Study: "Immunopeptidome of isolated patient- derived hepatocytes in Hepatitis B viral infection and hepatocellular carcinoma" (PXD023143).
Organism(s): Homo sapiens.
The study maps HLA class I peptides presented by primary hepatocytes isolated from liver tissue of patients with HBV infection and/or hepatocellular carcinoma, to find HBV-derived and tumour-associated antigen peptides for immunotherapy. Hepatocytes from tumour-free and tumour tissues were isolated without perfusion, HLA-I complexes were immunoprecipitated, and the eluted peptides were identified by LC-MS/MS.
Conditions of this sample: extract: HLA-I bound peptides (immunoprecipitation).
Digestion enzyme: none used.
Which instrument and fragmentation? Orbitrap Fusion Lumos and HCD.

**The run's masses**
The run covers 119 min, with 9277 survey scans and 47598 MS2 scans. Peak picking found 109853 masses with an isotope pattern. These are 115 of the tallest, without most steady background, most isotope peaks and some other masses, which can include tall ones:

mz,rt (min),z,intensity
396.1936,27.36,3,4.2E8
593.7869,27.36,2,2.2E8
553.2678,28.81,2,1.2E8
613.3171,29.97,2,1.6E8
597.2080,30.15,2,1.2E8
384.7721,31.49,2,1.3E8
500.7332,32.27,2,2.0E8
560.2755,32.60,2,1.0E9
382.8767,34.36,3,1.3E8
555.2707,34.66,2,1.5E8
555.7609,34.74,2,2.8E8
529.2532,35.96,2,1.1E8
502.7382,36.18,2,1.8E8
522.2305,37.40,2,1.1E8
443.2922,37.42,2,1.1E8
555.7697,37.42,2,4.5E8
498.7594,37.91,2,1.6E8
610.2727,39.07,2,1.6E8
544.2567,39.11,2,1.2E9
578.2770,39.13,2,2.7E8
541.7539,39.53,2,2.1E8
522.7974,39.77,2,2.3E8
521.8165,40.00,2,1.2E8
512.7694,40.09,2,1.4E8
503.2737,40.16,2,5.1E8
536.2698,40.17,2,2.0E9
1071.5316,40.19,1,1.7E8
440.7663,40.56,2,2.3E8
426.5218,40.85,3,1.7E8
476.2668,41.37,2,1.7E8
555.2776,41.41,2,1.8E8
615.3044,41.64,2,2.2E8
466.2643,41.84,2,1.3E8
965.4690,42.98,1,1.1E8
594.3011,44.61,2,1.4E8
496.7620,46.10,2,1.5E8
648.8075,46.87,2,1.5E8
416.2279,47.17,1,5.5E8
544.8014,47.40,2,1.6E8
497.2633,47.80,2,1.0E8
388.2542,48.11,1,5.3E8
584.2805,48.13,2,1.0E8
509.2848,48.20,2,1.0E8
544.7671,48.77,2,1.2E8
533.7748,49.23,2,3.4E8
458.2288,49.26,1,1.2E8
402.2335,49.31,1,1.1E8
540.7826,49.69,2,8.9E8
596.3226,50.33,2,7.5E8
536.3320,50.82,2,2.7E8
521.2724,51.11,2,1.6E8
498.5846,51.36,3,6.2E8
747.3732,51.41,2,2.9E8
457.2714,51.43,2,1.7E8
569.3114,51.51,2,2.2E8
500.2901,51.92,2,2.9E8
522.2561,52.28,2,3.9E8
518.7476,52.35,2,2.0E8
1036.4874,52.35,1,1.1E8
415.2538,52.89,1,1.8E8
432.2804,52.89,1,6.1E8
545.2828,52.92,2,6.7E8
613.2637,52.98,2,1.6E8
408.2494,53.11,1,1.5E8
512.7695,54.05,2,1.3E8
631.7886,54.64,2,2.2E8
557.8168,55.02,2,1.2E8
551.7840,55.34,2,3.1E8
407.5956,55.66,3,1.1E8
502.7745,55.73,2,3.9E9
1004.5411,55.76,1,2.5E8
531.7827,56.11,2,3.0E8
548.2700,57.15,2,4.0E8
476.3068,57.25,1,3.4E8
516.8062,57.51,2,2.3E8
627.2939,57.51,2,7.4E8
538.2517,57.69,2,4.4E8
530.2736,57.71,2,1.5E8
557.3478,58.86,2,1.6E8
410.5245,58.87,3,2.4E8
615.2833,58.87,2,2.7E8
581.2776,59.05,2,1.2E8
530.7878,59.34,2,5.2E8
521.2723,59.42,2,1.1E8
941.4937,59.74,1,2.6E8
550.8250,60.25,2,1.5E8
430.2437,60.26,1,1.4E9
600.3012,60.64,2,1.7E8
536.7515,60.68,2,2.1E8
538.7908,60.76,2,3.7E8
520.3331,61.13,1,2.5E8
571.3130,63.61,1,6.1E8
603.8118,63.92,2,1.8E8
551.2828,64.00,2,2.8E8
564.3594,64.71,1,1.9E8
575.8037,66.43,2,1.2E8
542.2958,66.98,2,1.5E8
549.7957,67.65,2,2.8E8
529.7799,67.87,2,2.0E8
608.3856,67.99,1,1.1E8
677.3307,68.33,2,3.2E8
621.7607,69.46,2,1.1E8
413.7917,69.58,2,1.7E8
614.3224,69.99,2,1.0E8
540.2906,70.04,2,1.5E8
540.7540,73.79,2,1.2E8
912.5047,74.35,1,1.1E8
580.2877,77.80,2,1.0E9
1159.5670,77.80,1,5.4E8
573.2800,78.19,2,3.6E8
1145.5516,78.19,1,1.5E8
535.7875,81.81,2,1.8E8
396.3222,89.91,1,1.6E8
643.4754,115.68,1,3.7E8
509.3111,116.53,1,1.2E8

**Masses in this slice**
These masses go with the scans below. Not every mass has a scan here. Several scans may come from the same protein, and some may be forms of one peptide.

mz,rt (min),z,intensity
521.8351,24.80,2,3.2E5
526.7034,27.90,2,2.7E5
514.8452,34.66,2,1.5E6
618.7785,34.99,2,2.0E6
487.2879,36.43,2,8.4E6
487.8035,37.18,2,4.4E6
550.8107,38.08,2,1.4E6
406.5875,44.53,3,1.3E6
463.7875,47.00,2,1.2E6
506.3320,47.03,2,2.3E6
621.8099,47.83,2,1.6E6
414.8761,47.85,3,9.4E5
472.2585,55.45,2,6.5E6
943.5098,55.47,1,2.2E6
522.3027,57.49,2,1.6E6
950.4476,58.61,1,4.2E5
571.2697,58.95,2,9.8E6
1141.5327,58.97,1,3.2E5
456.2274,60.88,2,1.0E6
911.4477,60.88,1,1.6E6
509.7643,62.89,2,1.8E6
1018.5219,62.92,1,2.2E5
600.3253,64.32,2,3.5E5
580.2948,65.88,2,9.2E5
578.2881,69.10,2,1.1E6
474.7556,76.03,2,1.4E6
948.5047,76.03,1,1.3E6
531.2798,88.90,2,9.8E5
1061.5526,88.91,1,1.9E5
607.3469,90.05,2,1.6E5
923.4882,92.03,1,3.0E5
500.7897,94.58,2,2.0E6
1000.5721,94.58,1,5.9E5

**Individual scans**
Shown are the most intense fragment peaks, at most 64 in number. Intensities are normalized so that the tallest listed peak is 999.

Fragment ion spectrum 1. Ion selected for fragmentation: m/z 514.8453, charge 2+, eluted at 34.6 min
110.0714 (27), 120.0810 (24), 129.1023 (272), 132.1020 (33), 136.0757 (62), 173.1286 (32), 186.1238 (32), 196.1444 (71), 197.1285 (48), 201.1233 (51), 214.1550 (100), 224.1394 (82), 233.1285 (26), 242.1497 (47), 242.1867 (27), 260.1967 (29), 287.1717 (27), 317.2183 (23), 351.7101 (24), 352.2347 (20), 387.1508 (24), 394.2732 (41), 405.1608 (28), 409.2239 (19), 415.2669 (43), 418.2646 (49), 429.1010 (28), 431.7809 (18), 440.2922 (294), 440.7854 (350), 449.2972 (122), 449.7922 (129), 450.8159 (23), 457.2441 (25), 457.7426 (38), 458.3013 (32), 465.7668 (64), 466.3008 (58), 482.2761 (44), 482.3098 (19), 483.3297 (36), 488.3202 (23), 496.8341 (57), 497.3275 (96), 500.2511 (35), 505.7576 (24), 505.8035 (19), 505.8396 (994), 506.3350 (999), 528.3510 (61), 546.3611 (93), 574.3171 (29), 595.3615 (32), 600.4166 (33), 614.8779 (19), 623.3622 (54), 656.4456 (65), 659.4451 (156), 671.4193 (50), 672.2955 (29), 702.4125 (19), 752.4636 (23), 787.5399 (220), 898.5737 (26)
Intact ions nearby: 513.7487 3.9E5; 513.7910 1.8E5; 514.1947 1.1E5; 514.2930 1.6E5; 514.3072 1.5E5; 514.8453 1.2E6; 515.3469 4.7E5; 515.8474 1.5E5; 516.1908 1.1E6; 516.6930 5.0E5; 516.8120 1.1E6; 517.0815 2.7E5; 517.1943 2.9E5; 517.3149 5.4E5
Best match: QLKLKTGKL
Estimated confidence: 99%
Annotated peaks:
132.10 → y1 +L
260.20 → y2 +K
317.22 → y3 +G
418.26 → y4 +T
546.36 → y5 +K
659.45 → y6 +L
787.54 → y7 +K
394.27 → y7++
450.82 → y8++ +L
242.15 → b2 +QL
483.33 → b4 +KL
449.30 → b8++
242.19 → y2-H2O
201.12 → y4-NH3++
528.35 → y5-H2O
224.14 → b2-H2O
352.23 → b3-H2O
466.30 → b4-NH3
752.46 → b7-NH3
440.29 → b8-H2O++
440.79 → b8-NH3++
214.16 → a2
505.84 → prec-H2O++
506.34 → prec-NH3++
186.12 → int. GK
287.17 → int. KTG
415.27 → int. KTGK

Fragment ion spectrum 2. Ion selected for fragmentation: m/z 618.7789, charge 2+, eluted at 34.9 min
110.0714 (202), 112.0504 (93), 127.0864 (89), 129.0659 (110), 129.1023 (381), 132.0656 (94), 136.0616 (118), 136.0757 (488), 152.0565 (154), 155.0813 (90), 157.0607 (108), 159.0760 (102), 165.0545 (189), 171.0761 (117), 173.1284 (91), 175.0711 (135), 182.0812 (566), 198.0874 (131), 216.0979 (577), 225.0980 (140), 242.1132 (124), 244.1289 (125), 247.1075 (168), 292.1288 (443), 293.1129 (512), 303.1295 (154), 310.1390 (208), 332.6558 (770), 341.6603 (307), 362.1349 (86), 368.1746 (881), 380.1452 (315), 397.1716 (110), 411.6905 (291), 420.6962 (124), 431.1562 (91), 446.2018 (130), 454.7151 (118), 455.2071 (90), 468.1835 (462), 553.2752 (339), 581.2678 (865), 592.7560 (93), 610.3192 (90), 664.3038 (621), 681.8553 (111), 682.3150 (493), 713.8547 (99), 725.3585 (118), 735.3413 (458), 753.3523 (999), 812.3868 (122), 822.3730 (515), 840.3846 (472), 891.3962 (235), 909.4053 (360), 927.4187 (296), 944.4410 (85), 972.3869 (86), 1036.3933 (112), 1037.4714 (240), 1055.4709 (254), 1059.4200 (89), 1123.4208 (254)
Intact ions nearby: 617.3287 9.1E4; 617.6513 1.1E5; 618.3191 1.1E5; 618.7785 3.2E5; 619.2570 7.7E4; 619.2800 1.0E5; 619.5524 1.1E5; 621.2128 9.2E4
Best match: HSDQITASSQY
Estimated confidence: 99%
Annotated peaks:
182.08 → y1 +Y
310.14 → y2 +Q
397.17 → y3 +S
225.10 → b2 +HS
468.18 → b4 +DQ
581.27 → b5 +I
682.32 → b6 +T
341.66 → b6++
753.35 → b7 +A
840.38 → b8 +S
420.70 → b8++
927.42 → b9 +S
1055.47 → b10 +Q
292.13 → y2-H2O
293.11 → y2-NH3
380.15 → y3-NH3
664.30 → b6-H2O
332.66 → b6-H2O++
735.34 → b7-H2O
368.17 → b7-H2O++
822.37 → b8-H2O
411.69 → b8-H2O++
909.41 → b9-H2O
455.21 → b9-H2O++
1037.47 → b10-H2O
553.28 → a5
725.36 → a7
812.39 → a8
157.06 → int. SS-H2O
159.08 → int. AS
175.07 → int. SS
198.09 → int. SQ-H2O
216.10 → int. SQ
303.13 → int. SSQ
110.07 → Imm-H
136.08 → Imm-Y

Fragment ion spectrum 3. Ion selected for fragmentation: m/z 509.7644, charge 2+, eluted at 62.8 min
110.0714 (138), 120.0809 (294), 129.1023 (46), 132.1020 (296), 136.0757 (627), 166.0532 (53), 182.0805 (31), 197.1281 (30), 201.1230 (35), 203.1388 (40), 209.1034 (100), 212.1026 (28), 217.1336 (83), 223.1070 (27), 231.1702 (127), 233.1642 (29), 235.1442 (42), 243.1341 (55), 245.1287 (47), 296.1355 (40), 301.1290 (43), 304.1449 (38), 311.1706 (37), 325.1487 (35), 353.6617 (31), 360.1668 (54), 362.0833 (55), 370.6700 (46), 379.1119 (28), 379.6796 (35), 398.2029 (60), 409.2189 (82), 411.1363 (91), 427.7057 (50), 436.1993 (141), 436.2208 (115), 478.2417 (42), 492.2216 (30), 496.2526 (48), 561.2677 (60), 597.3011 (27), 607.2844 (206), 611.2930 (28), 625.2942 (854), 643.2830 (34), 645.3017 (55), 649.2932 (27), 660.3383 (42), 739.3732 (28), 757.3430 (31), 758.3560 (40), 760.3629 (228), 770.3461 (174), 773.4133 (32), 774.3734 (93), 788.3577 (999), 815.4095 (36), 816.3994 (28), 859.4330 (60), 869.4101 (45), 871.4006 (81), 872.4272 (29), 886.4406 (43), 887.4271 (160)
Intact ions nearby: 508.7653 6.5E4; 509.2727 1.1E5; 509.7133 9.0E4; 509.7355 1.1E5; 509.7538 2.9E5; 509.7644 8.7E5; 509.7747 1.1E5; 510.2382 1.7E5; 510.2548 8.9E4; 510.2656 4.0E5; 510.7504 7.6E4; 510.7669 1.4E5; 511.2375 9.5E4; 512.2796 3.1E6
Best match: HASLSEYVL
Estimated confidence: 99%
Annotated peaks:
132.10 → y1 +L
231.17 → y2 +V
209.10 → b2 +HA
296.14 → b3 +S
409.22 → b4 +L
496.25 → b5 +S
625.29 → b6 +E
788.36 → b7 +Y
887.43 → b8 +V
478.24 → b5-H2O
607.28 → b6-H2O
304.14 → b6-H2O++
770.35 → b7-H2O
869.41 → b8-H2O
597.30 → a6
760.36 → a7
859.43 → a8
201.12 → int. SL
110.07 → Imm-H
136.08 → Imm-Y
Likely co-fragmented peptide: FPNVYHEL, charge 2, m/z 509.75; its peaks: b2 245.13, y3 398.20, y4 561.27, y5 660.34, y6 774.37

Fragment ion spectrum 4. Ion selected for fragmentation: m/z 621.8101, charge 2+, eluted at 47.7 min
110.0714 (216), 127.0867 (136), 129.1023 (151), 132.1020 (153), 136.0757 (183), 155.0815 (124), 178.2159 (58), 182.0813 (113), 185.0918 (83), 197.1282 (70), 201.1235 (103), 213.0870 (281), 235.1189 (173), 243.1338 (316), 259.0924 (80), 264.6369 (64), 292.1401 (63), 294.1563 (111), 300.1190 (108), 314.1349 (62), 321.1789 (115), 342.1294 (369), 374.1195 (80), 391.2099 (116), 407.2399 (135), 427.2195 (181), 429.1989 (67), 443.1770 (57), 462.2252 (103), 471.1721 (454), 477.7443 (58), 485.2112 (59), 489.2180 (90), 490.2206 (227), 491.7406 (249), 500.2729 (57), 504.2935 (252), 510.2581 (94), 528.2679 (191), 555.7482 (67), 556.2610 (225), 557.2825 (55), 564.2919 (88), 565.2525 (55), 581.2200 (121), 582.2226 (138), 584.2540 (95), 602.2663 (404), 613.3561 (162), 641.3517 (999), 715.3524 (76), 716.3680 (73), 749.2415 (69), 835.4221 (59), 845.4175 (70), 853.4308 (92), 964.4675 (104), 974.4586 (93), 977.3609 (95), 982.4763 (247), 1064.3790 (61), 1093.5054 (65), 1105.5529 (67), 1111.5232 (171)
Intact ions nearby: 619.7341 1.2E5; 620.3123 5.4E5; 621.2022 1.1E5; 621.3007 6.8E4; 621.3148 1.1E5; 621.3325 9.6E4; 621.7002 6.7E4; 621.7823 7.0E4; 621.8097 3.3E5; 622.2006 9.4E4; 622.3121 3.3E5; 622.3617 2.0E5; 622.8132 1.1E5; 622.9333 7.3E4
Best match: HPGHVLPDEEL
Estimated confidence: 99%
Annotated peaks:
132.10 → y1 +L
602.27 → y5
715.35 → y6 +L
1105.55 → y10
235.12 → b2 +HP
292.14 → b3 +G
429.20 → b4 +H
528.27 → b5 +V
264.64 → b5++
641.35 → b6 +L
321.18 → b6++
853.43 → b8 +PD
427.22 → b8++
982.48 → b9 +E
491.74 → b9++
1111.52 → b10 +E
556.26 → b10++
243.13 → y2-H2O
584.25 → y5-H2O
510.26 → b5-H2O
835.42 → b8-H2O
964.47 → b9-H2O
1093.51 → b10-H2O
500.27 → a5
613.36 → a6
127.09 → int. PG-CO
155.08 → int. PG
185.09 → int. PD-CO
213.09 → int. PD
259.09 → int. EE
294.16 → int. GHV
342.13 → int. PDE
374.12 → int. DEE
391.21 → int. PGHV
407.24 → int. GHVL
471.17 → int. PDEE
504.29 → int. PGHVL
110.07 → Imm-H

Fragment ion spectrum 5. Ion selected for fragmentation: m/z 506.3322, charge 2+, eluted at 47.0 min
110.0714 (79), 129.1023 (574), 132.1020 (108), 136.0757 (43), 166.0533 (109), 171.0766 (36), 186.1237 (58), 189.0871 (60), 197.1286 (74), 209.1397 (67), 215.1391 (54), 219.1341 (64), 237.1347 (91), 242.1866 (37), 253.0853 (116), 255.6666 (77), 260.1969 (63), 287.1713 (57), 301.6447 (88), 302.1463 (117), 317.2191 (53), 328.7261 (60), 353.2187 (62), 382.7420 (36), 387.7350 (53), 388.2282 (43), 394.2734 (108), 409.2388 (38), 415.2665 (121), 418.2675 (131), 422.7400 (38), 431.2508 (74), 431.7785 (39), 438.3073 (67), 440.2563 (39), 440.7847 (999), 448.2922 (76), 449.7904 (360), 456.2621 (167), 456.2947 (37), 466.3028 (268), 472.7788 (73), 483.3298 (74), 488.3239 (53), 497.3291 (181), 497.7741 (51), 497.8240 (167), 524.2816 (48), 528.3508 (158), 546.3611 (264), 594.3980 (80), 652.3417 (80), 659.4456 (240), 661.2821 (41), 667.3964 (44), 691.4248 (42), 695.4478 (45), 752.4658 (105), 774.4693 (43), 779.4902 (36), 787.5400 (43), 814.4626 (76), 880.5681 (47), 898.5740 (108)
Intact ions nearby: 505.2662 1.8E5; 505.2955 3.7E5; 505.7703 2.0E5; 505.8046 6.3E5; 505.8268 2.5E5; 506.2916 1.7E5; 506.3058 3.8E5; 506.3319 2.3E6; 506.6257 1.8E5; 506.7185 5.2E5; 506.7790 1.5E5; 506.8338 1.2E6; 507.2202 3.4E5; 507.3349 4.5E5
Relative to scan 1, the neutral mass is about 17.03 Da lighter. Shared peaks include scan 1's y1, y2, y3, y4, y5, y6, y7 and y7++. Shifted by that mass, divided by the ion's charge: that scan's b4 to 466.30, b8++ to 440.78.
Best match: (-17.03)-QLKLKTGKL
Estimated confidence: 99%
Annotated peaks:
132.10 → y1 +L
260.20 → y2 +K
317.22 → y3 +G
418.27 → y4 +T
546.36 → y5 +K
659.45 → y6 +L
787.54 → y7 +K
394.27 → y7++
353.22 → b3 +(-17.03)-QLK
466.30 → b4 +L
594.40 → b5 +K
695.45 → b6 +T
752.47 → b7 +G
880.57 → b8 +K
440.78 → b8++
242.19 → y2-H2O
528.35 → y5-H2O
448.29 → b4-H2O
431.78 → b8-H2O++
197.13 → a2
438.31 → a4
497.33 → prec-H2O++
497.82 → prec-NH3++
186.12 → int. GK
287.17 → int. KTG
415.27 → int. KTGK

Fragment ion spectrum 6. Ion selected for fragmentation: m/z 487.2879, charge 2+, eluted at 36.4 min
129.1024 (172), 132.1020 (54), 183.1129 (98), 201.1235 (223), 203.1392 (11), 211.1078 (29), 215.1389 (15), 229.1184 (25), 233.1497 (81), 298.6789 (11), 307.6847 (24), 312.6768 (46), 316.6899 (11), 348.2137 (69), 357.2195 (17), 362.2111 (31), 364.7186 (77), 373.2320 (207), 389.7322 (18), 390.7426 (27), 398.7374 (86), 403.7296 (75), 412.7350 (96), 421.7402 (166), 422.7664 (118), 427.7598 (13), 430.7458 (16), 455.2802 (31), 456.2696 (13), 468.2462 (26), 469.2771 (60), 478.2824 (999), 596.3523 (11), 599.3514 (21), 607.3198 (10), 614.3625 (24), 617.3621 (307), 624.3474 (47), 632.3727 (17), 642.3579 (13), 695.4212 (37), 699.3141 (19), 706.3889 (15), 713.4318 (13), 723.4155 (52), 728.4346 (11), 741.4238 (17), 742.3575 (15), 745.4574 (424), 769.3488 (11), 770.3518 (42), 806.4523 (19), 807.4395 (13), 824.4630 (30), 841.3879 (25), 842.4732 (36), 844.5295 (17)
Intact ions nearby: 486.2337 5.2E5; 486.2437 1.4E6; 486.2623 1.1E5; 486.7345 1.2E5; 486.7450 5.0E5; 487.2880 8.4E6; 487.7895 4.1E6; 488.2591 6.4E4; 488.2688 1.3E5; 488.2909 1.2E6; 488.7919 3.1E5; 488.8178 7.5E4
Best match: EVKERVTL
Estimated confidence: 90%
Close rivals: VEKLERSL [5%]
Different peptides fit this precursor.
Annotated peaks (top candidate):
132.10 → y1 +L
233.15 → y2 +T
617.36 → y5 +ERV
745.46 → y6 +K
373.23 → y6++
844.53 → y7 +V
422.77 → y7++
229.12 → b2 +EV
642.36 → b5 +KER
741.42 → b6 +V
842.47 → b7 +T
421.74 → b7++
215.14 → y2-H2O
599.35 → y5-H2O
728.43 → y6-NH3
364.72 → y6-NH3++
211.11 → b2-H2O
468.25 → b4-H2O
624.35 → b5-H2O
312.68 → b5-H2O++
723.42 → b6-H2O
362.21 → b6-H2O++
824.46 → b7-H2O
412.74 → b7-H2O++
201.12 → a2
614.36 → a5
713.43 → a6
478.28 → prec-H2O++

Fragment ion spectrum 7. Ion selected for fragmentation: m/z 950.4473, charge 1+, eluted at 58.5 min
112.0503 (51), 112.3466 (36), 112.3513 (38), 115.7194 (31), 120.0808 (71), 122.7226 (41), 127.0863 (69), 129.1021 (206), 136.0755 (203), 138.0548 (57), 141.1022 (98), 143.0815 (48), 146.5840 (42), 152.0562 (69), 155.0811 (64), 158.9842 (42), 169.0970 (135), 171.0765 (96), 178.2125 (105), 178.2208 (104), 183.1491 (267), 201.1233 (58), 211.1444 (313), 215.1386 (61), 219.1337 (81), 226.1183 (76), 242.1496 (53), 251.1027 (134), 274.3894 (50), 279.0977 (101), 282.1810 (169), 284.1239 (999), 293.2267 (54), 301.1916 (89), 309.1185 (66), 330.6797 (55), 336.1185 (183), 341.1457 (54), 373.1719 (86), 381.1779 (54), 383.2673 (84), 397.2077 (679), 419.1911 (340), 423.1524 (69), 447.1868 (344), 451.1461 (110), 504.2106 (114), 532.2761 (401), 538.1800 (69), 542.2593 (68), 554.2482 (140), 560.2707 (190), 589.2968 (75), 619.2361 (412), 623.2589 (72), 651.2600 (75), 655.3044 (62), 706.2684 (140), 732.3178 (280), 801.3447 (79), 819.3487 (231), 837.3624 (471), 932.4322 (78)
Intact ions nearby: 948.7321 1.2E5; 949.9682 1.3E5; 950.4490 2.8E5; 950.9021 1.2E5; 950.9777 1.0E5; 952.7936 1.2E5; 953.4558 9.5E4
Best match: LPADYGDSL
Estimated confidence: 99%
Annotated peaks:
219.13 → y2 +SL
554.25 → y5 +YGD
837.36 → y8 +PAD
211.14 → b2 +LP
282.18 → b3 +A
397.21 → b4 +D
560.27 → b5 +Y
732.32 → b7 +GD
819.35 → b8 +S
201.12 → y2-H2O
373.17 → y4-H2O
651.26 → y6-H2O
542.26 → b5-H2O
801.34 → b8-H2O
183.15 → a2
532.28 → a5
932.43 → prec-H2O
284.12 → int. PAD
336.12 → int. DYG
423.15 → int. YGDS
447.19 → int. PADY
451.15 → int. DYGD
504.21 → int. PADYG
619.24 → int. PADYGD
136.08 → Imm-Y

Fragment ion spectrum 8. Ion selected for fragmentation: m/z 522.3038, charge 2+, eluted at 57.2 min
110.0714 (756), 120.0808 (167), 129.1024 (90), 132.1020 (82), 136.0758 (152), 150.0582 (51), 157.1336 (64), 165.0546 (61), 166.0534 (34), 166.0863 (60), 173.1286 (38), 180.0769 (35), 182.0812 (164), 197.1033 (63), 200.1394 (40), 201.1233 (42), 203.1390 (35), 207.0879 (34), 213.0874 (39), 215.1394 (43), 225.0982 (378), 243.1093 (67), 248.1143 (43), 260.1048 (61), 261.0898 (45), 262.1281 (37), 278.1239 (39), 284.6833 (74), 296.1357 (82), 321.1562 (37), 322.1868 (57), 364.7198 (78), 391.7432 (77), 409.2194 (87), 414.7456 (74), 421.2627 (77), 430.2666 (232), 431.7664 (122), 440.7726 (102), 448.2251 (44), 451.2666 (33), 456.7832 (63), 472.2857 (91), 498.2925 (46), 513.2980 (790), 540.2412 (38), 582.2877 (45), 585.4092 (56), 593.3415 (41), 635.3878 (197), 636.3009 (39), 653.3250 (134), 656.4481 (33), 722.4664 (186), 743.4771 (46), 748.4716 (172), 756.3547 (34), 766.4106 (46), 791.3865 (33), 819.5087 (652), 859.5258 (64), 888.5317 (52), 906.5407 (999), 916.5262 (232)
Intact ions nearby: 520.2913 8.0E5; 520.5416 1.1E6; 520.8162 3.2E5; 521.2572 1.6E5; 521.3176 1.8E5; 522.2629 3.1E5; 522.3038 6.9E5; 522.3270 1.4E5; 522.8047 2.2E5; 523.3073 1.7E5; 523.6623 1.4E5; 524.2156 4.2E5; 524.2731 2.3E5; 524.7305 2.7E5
Best match: HSALLALRY
Estimated confidence: 99%
Annotated peaks:
182.08 → y1 +Y
451.27 → y3 +LR
635.39 → y5 +LA
748.47 → y6 +L
819.51 → y7 +A
906.54 → y8 +S
225.10 → b2 +HS
296.14 → b3 +A
409.22 → b4 +L
593.34 → b6 +LA
431.77 → b8++ +LR
321.16 → y2-NH3
888.53 → y8-H2O
207.09 → b2-H2O
278.12 → b3-H2O
197.10 → a2
513.30 → prec-H2O++
110.07 → Imm-H
136.08 → Imm-Y

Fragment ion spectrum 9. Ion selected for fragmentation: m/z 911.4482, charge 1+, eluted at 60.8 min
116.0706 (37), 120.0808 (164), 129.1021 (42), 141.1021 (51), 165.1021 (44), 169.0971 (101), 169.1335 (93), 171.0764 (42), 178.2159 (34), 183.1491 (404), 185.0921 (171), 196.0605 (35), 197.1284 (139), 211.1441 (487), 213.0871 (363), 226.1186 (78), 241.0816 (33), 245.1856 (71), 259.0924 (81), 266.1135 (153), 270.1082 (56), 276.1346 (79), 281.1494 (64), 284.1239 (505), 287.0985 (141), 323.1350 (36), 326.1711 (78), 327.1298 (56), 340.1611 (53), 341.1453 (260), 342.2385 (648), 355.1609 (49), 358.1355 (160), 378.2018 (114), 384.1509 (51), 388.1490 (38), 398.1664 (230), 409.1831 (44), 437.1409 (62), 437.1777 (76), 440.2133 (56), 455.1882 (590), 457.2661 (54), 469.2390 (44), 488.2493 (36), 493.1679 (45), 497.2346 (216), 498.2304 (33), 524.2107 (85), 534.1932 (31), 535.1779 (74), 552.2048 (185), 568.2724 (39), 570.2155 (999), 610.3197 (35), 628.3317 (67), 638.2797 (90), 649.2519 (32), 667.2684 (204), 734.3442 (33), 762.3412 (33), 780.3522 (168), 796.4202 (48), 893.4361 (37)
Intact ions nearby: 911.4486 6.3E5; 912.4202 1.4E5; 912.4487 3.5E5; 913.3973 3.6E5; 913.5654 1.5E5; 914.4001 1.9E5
Best match: DPAGGGDPIL
Estimated confidence: 99%
Annotated peaks:
245.19 → y2 +IL
342.24 → y3 +P
457.27 → y4 +D
628.33 → y7 +GGG
796.42 → y9 +PA
213.09 → b2 +DP
284.12 → b3 +A
341.15 → b4 +G
398.17 → b5 +G
455.19 → b6 +G
570.22 → b7 +D
667.27 → b8 +P
780.35 → b9 +I
610.32 → y7-H2O
437.18 → b6-H2O
552.20 → b7-H2O
649.25 → b8-H2O
762.34 → b9-H2O
185.09 → a2
893.44 → prec-H2O
141.10 → int. PA-CO
169.10 → int. PA
183.15 → int. PI-CO
211.14 → int. PI
226.12 → int. PAG
270.11 → int. GDP
287.10 → int. GGGD
326.17 → int. DPI
327.13 → int. GGDP
340.16 → int. PAGGG

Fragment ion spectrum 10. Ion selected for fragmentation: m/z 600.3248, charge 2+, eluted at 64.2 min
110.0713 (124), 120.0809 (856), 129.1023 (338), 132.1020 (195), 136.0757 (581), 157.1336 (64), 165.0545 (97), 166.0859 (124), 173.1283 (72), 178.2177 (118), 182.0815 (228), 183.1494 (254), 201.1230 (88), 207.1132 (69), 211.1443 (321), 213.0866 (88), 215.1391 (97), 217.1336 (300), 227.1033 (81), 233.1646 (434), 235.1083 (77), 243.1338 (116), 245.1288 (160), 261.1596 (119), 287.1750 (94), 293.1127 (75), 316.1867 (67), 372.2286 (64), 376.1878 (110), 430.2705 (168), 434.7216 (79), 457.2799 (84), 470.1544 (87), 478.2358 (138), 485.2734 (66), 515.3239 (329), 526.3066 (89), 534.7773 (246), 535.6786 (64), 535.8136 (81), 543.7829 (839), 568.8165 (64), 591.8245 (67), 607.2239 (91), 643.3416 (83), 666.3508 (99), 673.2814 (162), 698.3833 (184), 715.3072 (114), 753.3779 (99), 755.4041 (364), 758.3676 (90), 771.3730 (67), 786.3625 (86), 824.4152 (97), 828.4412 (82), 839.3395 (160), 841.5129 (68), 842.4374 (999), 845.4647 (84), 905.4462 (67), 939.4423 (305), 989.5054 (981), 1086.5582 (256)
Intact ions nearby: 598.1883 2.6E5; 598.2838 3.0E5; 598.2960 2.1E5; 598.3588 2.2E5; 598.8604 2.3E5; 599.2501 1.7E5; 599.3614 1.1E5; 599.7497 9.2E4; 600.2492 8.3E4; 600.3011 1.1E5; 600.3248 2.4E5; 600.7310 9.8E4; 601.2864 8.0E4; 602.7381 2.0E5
Best match: LPFSGPREPSL
Estimated confidence: 99%
Annotated peaks:
132.10 → y1 +L
316.19 → y3 +PS
698.38 → y6 +PRE
755.40 → y7 +G
842.44 → y8 +S
989.51 → y9 +F
1086.56 → y10 +P
543.78 → y10++
211.14 → b2 +LP
534.78 → b10++
201.12 → y2-H2O
183.15 → a2
207.11 → int. FS-CO
217.13 → int. PF-CO
227.10 → int. EP
235.11 → int. FS
245.13 → int. PF
120.08 → Imm-F

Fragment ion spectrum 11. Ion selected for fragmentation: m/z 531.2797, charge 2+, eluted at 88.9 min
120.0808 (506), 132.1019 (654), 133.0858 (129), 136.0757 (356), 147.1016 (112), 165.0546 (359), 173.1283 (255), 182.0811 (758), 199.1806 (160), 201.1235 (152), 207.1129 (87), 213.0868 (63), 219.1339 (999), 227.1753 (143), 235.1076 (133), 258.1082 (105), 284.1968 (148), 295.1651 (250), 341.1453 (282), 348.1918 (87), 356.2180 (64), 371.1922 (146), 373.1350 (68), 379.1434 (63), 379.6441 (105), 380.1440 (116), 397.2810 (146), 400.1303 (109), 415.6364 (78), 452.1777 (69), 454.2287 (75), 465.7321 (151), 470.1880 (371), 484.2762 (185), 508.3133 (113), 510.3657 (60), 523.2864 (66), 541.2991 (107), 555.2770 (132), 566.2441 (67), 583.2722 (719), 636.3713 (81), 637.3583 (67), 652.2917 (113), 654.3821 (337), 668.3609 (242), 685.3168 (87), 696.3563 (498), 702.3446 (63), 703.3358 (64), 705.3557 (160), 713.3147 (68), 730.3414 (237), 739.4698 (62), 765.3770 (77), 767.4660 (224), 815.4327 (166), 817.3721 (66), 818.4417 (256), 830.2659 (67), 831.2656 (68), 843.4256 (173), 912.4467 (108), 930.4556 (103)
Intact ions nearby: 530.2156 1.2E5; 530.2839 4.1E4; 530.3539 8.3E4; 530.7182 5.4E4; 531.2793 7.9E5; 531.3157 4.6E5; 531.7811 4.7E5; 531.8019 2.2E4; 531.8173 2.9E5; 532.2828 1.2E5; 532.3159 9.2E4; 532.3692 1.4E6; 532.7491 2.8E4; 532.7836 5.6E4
Best match: LPDQELFSL
Estimated confidence: 99%
Annotated peaks:
132.10 → y1 +L
219.13 → y2 +S
454.23 → b4
583.27 → b5 +E
696.36 → b6 +L
843.43 → b7 +F
930.46 → b8 +S
201.12 → y2-H2O
348.19 → y3-H2O
566.24 → b5-NH3
912.45 → b8-H2O
555.28 → a5
668.36 → a6
815.43 → a7
341.15 → int. PDQ
371.19 → int. QEL
373.14 → int. DQE
470.19 → int. PDQE
730.34 → int. PDQELF
120.08 → Imm-F

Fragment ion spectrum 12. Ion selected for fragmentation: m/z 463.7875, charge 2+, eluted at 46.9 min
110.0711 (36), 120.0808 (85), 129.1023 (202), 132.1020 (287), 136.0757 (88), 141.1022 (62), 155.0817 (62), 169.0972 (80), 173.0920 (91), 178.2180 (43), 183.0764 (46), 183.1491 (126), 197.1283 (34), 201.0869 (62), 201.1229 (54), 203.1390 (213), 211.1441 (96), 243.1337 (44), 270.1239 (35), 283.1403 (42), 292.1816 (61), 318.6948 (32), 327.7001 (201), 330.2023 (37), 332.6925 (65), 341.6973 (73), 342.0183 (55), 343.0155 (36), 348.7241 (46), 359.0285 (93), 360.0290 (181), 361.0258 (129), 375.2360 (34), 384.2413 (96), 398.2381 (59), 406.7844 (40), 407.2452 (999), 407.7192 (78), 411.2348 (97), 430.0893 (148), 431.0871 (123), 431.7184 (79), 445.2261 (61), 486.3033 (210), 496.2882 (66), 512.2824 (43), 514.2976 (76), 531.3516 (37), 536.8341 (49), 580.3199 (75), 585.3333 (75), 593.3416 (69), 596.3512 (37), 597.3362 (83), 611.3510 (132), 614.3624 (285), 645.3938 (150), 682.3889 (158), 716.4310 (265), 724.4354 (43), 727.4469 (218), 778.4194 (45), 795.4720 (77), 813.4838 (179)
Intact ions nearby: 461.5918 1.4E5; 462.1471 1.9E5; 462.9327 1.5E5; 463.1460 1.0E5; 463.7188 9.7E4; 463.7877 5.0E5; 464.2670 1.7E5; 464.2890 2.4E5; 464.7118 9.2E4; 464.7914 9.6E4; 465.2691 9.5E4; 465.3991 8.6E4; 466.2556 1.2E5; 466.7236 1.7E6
Best match: LPANKTVAL
Estimated confidence: 98%
Annotated peaks:
132.10 → y1 +L
203.14 → y2 +A
531.35 → y5 +KTV
645.39 → y6 +N
716.43 → y7 +A
813.48 → y8 +P
407.25 → y8++
211.14 → b2 +LP
724.44 → b7
795.47 → b8 +A
398.24 → b8++
183.15 → a2
283.14 → int. PAN
411.23 → int. PANK
512.28 → int. PANKT
611.35 → int. PANKTV

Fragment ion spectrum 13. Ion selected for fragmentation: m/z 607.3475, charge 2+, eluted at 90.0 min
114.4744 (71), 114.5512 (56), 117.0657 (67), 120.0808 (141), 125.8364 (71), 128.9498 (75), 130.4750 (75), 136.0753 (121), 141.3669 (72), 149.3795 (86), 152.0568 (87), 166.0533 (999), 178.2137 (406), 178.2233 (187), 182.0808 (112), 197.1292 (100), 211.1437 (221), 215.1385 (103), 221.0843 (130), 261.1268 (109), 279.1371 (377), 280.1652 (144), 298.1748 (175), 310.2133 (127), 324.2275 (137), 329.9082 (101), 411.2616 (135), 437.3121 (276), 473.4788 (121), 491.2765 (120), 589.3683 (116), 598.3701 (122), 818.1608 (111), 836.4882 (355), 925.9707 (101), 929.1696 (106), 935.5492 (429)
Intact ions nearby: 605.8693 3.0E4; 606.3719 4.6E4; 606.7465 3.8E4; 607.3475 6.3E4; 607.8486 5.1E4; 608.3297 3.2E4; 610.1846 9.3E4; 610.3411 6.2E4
Best match: IPLILGGGDVLM(+15.99)
Estimated confidence: 98%
Annotated peaks:
166.05 → y1 +M(+15.99)
279.14 → y2 +L
211.14 → b2 +IP
324.23 → b3 +L
437.31 → b4 +I
836.49 → b9
935.55 → b10 +V
215.14 → y2-CH4SO
261.13 → y2-H2O

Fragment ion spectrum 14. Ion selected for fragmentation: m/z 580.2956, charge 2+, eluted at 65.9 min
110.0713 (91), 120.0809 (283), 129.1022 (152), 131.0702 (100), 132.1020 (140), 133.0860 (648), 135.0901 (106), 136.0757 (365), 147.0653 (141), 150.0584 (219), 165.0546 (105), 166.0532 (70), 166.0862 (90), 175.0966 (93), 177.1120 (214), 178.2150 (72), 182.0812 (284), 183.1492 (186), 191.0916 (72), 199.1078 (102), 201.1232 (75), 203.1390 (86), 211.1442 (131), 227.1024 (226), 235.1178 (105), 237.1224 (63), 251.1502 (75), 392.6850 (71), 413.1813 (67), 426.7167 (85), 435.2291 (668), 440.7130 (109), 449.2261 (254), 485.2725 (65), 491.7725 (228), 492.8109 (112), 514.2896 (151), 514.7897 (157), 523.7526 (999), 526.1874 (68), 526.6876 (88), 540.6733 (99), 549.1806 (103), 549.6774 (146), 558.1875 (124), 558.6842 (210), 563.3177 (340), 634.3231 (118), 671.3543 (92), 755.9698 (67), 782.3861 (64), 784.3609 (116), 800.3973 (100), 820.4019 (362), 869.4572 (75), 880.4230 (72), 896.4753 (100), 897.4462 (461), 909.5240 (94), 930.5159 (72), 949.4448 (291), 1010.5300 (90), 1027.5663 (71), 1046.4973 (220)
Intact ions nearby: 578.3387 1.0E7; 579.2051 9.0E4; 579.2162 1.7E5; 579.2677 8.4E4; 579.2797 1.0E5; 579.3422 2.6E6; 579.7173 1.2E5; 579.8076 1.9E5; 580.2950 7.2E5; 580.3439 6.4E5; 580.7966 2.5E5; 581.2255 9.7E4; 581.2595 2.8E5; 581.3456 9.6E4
Best match: LPEWKENIM
Estimated confidence: 99%
Annotated peaks:
150.06 → y1 +M
634.32 → y5
820.40 → y6 +W
949.44 → y7 +E
1046.50 → y8 +P
523.75 → y8++
211.14 → b2 +LP
897.45 → b7
449.23 → b7++
1010.53 → b8 +I
880.42 → b7-NH3
440.71 → b7-NH3++
183.15 → a2
869.46 → a7
413.18 → int. PEW
485.27 → int. KENI
784.36 → int. PEWKEN

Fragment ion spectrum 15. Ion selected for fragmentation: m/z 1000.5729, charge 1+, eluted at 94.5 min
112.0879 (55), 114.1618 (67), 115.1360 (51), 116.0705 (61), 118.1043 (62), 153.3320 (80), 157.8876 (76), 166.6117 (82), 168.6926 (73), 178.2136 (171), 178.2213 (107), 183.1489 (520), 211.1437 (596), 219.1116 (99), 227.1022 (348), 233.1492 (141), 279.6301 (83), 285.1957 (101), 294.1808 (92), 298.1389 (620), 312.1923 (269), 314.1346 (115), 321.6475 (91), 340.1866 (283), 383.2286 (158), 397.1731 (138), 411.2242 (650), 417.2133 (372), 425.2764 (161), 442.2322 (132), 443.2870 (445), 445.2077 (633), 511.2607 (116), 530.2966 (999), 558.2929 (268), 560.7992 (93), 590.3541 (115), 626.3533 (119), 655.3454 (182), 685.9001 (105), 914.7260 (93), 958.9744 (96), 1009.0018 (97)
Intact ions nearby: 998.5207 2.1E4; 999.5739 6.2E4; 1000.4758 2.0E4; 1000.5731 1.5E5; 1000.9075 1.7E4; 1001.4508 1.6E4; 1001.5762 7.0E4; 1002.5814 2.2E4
Best match: LPEAFPITL
Estimated confidence: 99%
Annotated peaks:
233.15 → y2 +TL
443.29 → y4 +PI
590.35 → y5 +F
211.14 → b2 +LP
340.19 → b3 +E
411.22 → b4 +A
558.29 → b5 +F
655.35 → b6 +P
425.28 → y4-H2O
183.15 → a2
312.19 → a3
383.23 → a4
530.30 → a5
298.14 → int. PEA
445.21 → int. PEAF

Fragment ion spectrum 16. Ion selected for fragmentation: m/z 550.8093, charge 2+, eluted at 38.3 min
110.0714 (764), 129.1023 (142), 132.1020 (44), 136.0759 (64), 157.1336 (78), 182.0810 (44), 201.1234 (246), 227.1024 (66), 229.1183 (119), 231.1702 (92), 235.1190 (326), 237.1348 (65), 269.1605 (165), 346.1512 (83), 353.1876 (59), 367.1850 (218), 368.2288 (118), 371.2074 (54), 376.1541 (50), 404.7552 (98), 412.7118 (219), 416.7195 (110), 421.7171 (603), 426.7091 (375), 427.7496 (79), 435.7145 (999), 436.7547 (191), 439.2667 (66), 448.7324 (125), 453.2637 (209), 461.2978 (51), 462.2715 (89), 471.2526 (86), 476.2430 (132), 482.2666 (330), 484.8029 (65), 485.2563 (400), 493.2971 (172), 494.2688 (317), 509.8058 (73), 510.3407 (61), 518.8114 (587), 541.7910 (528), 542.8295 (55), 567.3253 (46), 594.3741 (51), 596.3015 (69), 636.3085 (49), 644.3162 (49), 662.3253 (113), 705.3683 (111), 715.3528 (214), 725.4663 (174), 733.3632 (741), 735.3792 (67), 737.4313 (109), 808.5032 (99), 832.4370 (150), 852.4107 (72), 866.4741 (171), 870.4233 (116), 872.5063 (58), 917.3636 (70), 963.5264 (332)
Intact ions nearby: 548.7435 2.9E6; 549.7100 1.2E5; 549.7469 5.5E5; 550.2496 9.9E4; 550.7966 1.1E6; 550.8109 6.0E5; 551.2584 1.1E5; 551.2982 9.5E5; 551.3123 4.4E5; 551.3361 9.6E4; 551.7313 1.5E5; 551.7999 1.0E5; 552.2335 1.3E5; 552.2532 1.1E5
Best match: DLM(+15.99)SKKIHL
Estimated confidence: 99%
Annotated peaks:
132.10 → y1 +L
269.16 → y2 +H
510.34 → y4 +KI
725.47 → y6 +SK
872.51 → y7 +M(+15.99)
436.75 → y7++
493.30 → y8++ +L
229.12 → b2 +DL
376.15 → b3 +M(+15.99)
808.50 → y7-CH4SO
404.76 → y7-CH4SO++
427.75 → y7-H2O++
461.30 → y8-CH4SO++
201.12 → a2
518.81 → prec-CH4SO++
110.07 → Imm-H

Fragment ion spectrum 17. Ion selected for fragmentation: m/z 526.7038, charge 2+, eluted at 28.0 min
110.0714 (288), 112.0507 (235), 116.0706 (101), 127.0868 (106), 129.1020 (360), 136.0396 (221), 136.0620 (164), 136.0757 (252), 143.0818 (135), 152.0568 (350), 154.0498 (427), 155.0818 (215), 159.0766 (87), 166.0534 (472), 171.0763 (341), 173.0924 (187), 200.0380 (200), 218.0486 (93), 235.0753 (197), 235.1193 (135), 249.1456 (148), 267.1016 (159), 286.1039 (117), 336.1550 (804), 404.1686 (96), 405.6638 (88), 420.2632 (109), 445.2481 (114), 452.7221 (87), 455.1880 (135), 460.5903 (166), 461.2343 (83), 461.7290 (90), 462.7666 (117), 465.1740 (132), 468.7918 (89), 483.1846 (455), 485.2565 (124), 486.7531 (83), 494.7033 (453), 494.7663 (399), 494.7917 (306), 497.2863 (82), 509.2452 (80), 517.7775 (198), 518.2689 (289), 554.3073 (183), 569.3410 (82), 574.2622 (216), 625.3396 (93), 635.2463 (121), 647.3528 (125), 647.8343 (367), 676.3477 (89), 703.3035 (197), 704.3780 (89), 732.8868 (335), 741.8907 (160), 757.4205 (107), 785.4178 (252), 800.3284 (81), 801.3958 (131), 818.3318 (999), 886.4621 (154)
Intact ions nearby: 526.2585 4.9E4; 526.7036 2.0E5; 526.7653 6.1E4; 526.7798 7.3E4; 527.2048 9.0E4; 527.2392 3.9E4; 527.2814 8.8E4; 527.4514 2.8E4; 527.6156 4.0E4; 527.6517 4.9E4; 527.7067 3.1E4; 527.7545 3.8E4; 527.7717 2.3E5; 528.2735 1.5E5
Best match: SM(+15.99)DETHPGY
Estimated confidence: 99%
Annotated peaks:
336.16 → y3 +PGY
574.26 → y5 +TH
703.30 → y6 +E
818.33 → y7 +D
483.18 → y8++ +M(+15.99)
235.08 → b2 +SM(+15.99)
800.33 → y7-H2O
171.08 → b2-CH4SO
286.10 → b3-CH4SO
494.70 → prec-CH4SO++
110.07 → Imm-H
136.08 → Imm-Y

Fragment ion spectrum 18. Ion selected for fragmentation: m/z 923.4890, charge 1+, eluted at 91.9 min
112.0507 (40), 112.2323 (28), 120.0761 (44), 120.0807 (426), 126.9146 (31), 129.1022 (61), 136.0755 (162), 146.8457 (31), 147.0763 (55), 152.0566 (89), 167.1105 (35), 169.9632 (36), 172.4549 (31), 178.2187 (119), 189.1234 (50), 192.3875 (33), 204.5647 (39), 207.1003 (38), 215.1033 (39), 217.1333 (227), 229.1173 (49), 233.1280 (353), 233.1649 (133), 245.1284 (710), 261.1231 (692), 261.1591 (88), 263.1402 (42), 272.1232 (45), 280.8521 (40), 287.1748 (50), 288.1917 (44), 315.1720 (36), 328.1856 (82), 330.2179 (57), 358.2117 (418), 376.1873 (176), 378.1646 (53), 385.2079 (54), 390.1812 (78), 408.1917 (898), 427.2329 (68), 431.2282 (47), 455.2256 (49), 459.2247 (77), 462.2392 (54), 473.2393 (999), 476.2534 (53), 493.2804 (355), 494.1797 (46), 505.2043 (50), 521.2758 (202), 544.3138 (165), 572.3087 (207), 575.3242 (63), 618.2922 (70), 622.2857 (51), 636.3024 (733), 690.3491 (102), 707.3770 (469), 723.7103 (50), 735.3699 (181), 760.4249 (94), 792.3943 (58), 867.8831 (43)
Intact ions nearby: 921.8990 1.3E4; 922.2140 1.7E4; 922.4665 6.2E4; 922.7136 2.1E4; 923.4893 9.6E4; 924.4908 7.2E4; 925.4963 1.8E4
Best match: YPFIDVGL
Estimated confidence: 99%
Annotated peaks:
189.12 → y2 +GL
288.19 → y3 +V
760.42 → y7
261.12 → b2 +YP
408.19 → b3 +F
521.28 → b4 +I
636.30 → b5 +D
735.37 → b6 +V
792.39 → b7 +G
385.21 → y4-H2O
618.29 → b5-H2O
233.13 → a2
493.28 → a4
707.38 → a6
215.10 → int. DV
217.13 → int. PF-CO
229.12 → int. ID
233.16 → int. FI-CO
245.13 → int. PF
261.16 → int. FI
272.12 → int. DVG
328.19 → int. IDV
358.21 → int. PFI
376.19 → int. FID
473.24 → int. PFID
572.31 → int. PFIDV
120.08 → Imm-F
136.08 → Imm-Y

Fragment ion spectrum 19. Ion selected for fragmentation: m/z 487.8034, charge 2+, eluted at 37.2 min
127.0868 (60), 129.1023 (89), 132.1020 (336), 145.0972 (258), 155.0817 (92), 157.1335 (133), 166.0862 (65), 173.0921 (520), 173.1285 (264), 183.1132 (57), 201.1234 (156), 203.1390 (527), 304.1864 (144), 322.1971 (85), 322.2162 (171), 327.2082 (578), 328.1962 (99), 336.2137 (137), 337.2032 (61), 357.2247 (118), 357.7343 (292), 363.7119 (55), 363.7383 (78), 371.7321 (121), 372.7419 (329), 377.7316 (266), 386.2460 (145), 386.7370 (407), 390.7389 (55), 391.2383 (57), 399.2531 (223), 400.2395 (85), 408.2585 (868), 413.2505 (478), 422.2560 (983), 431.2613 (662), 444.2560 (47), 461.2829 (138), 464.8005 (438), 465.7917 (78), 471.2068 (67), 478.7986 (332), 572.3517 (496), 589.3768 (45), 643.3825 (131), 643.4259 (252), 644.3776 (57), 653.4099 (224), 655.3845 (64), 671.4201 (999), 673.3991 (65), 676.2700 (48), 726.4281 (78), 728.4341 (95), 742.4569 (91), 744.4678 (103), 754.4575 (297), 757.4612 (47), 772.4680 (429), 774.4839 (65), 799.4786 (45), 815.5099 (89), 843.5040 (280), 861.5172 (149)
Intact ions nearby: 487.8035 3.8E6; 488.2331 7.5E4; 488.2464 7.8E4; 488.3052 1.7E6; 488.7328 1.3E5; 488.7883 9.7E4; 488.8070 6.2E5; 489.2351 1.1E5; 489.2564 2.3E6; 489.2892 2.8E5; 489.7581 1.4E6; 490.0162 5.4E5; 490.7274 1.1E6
Best match: SLRSKVTAI
Estimated confidence: 98%
Annotated peaks:
132.10 → y1 +I
203.14 → y2 +A
304.19 → y3 +T
774.48 → y7
201.12 → b2 +SL
357.22 → b3 +R
444.26 → b4 +S
572.35 → b5 +K
671.42 → b6 +V
336.21 → b6++
772.47 → b7 +T
386.74 → b7++
843.50 → b8 +A
422.26 → b8++
757.46 → y7-NH3
183.11 → b2-H2O
653.41 → b6-H2O
327.21 → b6-H2O++
754.46 → b7-H2O
377.73 → b7-H2O++
413.25 → b8-H2O++
173.13 → a2
643.43 → a6
744.47 → a7
815.51 → a8
478.80 → prec-H2O++
145.10 → int. TA-CO
155.08 → int. TA-H2O
173.09 → int. TA

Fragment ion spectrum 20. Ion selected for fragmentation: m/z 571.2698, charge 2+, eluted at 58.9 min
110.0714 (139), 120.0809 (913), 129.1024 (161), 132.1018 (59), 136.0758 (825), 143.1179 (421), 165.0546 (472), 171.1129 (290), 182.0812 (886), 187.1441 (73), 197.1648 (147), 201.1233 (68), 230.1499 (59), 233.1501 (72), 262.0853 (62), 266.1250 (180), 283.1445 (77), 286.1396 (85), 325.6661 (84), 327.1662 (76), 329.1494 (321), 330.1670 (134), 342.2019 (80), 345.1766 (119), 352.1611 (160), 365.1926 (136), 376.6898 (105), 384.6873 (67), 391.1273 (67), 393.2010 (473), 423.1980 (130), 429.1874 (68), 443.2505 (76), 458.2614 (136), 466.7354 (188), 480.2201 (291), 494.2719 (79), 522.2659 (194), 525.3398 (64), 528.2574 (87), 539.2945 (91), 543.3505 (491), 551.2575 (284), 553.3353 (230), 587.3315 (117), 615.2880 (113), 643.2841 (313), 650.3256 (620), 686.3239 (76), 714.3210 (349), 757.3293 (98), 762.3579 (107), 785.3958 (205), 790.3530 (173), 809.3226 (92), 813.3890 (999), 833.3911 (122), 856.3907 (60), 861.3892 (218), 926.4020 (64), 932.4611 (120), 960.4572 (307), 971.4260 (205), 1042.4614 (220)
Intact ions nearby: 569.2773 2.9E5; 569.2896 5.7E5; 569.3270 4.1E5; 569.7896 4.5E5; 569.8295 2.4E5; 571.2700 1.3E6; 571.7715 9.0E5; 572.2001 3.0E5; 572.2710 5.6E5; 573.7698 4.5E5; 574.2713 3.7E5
Best match: VADVHQYFY
Estimated confidence: 99%
Annotated peaks:
182.08 → y1 +Y
329.15 → y2 +F
757.33 → y5 +HQY
856.39 → y6 +V
971.43 → y7 +D
1042.46 → y8 +A
171.11 → b2 +VA
286.14 → b3 +D
522.27 → b5 +VH
650.33 → b6 +Q
325.67 → b6++
813.39 → b7 +Y
960.46 → b8 +F
143.12 → a2
494.27 → a5
785.40 → a7
932.46 → a8
266.13 → int. HQ
352.16 → int. DVH
365.19 → int. VHQ
423.20 → int. ADVH
429.19 → int. HQY
480.22 → int. DVHQ
528.26 → int. VHQY
110.07 → Imm-H
120.08 → Imm-F
136.08 → Imm-Y

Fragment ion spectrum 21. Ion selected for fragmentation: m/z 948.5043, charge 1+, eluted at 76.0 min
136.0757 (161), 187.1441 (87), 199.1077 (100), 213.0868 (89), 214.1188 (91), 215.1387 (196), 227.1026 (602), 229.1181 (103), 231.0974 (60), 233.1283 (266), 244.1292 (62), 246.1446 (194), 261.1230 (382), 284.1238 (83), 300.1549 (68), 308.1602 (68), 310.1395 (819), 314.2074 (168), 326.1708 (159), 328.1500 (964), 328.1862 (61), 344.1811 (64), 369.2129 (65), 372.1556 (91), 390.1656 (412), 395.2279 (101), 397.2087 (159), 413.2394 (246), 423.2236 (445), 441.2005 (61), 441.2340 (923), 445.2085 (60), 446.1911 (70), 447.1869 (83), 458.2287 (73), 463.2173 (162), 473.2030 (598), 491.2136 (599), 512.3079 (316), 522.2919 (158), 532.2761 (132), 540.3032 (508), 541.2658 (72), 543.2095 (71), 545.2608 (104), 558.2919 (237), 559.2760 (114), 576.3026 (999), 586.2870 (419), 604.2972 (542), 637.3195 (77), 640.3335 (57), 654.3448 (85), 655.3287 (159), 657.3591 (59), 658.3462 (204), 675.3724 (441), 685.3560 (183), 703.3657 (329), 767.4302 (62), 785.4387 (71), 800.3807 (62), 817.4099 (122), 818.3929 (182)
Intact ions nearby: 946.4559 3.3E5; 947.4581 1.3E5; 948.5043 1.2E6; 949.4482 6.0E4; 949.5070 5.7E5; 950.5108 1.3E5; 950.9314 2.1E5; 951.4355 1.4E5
Best match: YPETLVNL
Estimated confidence: 99%
Annotated peaks:
246.14 → y2 +NL
785.44 → y7
261.12 → b2 +YP
390.17 → b3 +E
491.21 → b4 +T
604.30 → b5 +L
703.37 → b6 +V
817.41 → b7 +N
767.43 → y7-H2O
473.20 → b4-H2O
586.29 → b5-H2O
685.36 → b6-H2O
800.38 → b7-NH3
233.13 → a2
463.22 → a4
576.30 → a5
675.37 → a6
310.14 → int. PET-H2O
314.21 → int. TLV
326.17 → int. ETL-H2O
328.15 → int. PET
344.18 → int. ETL
441.23 → int. PETL
540.30 → int. PETLV
654.34 → int. PETLVN
136.08 → Imm-Y

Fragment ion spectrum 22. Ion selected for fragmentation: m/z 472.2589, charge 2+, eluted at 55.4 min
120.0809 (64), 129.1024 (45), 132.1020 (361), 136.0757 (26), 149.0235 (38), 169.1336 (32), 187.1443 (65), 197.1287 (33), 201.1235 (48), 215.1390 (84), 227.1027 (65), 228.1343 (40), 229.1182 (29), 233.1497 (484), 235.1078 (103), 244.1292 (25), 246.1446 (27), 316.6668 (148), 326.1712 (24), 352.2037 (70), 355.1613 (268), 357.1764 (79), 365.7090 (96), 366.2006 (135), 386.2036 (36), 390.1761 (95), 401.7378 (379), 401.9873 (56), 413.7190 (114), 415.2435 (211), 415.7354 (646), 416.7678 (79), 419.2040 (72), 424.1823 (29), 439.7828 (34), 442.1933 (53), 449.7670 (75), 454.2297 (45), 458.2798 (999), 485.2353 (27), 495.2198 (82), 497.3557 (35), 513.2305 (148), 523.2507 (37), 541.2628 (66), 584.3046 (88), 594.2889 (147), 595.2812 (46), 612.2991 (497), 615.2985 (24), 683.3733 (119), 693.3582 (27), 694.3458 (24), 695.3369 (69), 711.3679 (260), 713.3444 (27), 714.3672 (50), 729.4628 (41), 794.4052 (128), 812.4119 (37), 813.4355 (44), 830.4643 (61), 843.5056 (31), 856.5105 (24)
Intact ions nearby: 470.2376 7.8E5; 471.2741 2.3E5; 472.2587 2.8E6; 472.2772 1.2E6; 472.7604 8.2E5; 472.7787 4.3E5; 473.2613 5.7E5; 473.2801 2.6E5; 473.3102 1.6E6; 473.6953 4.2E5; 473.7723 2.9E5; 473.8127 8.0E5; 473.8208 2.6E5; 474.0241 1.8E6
Best match: VPEQSAVTL
Estimated confidence: 99%
Annotated peaks:
132.10 → y1 +L
233.15 → y2 +T
197.13 → b2 +VP
326.17 → b3 +E
454.23 → b4 +Q
541.26 → b5 +S
612.30 → b6 +A
711.37 → b7 +V
812.41 → b8 +T
215.14 → y2-H2O
523.25 → b5-H2O
594.29 → b6-H2O
693.36 → b7-H2O
694.35 → b7-NH3
794.41 → b8-H2O
169.13 → a2
584.30 → a6
683.37 → a7
355.16 → int. PEQ
386.20 → int. QSAV
442.19 → int. PEQS
513.23 → int. PEQSA

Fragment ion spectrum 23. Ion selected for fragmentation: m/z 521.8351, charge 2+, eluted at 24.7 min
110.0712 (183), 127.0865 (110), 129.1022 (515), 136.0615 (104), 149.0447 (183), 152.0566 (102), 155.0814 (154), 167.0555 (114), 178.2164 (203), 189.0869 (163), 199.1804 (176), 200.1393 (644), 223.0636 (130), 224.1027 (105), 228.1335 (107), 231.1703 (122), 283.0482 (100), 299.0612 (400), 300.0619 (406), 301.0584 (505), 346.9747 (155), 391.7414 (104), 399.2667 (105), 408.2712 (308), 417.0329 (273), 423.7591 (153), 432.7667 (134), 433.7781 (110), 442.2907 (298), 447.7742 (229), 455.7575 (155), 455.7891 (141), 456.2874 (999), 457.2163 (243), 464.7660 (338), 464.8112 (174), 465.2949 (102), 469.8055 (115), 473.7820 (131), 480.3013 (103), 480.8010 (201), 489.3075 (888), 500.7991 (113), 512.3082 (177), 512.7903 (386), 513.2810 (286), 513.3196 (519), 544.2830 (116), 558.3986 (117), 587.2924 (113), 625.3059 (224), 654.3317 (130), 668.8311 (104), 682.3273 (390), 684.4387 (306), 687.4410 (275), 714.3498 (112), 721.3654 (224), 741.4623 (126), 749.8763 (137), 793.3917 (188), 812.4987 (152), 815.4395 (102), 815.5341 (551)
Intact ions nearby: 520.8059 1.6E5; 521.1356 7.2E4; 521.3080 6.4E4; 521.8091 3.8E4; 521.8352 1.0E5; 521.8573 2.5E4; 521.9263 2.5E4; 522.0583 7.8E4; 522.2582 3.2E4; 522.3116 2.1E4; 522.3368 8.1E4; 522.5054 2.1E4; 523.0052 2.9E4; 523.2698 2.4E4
Best match: NLKEKKAVL
Estimated confidence: 99%
Annotated peaks:
231.17 → y2 +VL
558.40 → y5 +KKA
687.44 → y6 +E
815.53 → y7 +K
408.27 → y7++
464.81 → y8++ +L
228.13 → b2 +NL
741.46 → b6
812.50 → b7 +A
456.29 → b8++ +V
399.27 → y7-H2O++
447.77 → b8-NH3++
200.14 → a2
513.32 → prec-NH3++

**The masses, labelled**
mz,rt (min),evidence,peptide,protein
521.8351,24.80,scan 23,NLKEKKAVL,TAF2
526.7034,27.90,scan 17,SM(+15.99)DETHPGY,PHKG2
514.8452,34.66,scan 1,QLKLKTGKL,CTSS
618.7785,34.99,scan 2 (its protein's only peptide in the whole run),HSDQITASSQY,NRP1 (rests on one peptide)
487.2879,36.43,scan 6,EVKERVTL,-
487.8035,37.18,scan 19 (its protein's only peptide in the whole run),SLRSKVTAI,BET1 (rests on one peptide)
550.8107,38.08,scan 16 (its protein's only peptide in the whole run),DLM(+15.99)SKKIHL,LARS1 (rests on one peptide)
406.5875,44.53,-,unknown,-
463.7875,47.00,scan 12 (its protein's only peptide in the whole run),LPANKTVAL,FGFR1 (rests on one peptide)
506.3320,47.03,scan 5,(-17.03)-QLKLKTGKL,CTSS
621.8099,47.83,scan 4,HPGHVLPDEEL,SIGMAR1
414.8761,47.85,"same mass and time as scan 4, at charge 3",HPGHVLPDEEL,SIGMAR1
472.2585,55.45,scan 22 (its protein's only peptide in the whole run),VPEQSAVTL,STOML2 (rests on one peptide)
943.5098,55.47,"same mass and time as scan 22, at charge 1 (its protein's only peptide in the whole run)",VPEQSAVTL,STOML2 (rests on one peptide)
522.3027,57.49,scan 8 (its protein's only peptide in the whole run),HSALLALRY,ARMC1 (rests on one peptide)
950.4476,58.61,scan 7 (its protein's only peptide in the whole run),LPADYGDSL,UBP1 (rests on one peptide)
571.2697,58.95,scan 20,VADVHQYFY,VCPIP1
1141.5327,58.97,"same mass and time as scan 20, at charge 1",VADVHQYFY,VCPIP1
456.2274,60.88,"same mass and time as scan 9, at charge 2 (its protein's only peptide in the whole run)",DPAGGGDPIL,MT-CO1 (rests on one peptide)
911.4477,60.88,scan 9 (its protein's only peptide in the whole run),DPAGGGDPIL,MT-CO1 (rests on one peptide)
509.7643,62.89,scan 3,HASLSEYVL,SIGMAR1
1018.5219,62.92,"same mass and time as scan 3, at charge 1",HASLSEYVL,SIGMAR1
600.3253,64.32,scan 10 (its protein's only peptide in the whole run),LPFSGPREPSL,CEP68 (rests on one peptide)
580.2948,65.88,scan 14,LPEWKENIM,TCAF1
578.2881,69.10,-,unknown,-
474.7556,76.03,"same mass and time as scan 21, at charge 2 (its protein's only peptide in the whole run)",YPETLVNL,COPE (rests on one peptide)
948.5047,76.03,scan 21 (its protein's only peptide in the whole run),YPETLVNL,COPE (rests on one peptide)
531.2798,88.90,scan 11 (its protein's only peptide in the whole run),LPDQELFSL,PRR5 (rests on one peptide)
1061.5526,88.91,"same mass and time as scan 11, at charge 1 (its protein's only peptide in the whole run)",LPDQELFSL,PRR5 (rests on one peptide)
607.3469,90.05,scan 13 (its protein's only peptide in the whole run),IPLILGGGDVLM(+15.99),DDX1 (rests on one peptide)
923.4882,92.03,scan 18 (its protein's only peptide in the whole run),YPFIDVGL,ERF (rests on one peptide)
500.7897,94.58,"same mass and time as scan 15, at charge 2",LPEAFPITL,VCPIP1
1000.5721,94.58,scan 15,LPEAFPITL,VCPIP1

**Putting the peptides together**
- Scans 3 and 4: 2 peptides of Sigma non-opioid intracellular receptor 1 (SIGMAR1, Q99720). These scans cover residues 69-79 and 97-105 of its 223 residues.
- Scans 15 and 20: 2 peptides of Deubiquitinating protein VCPIP1 (VCPIP1, Q96JH7). These scans cover residues 432-440 and 588-596 of its 1222 residues.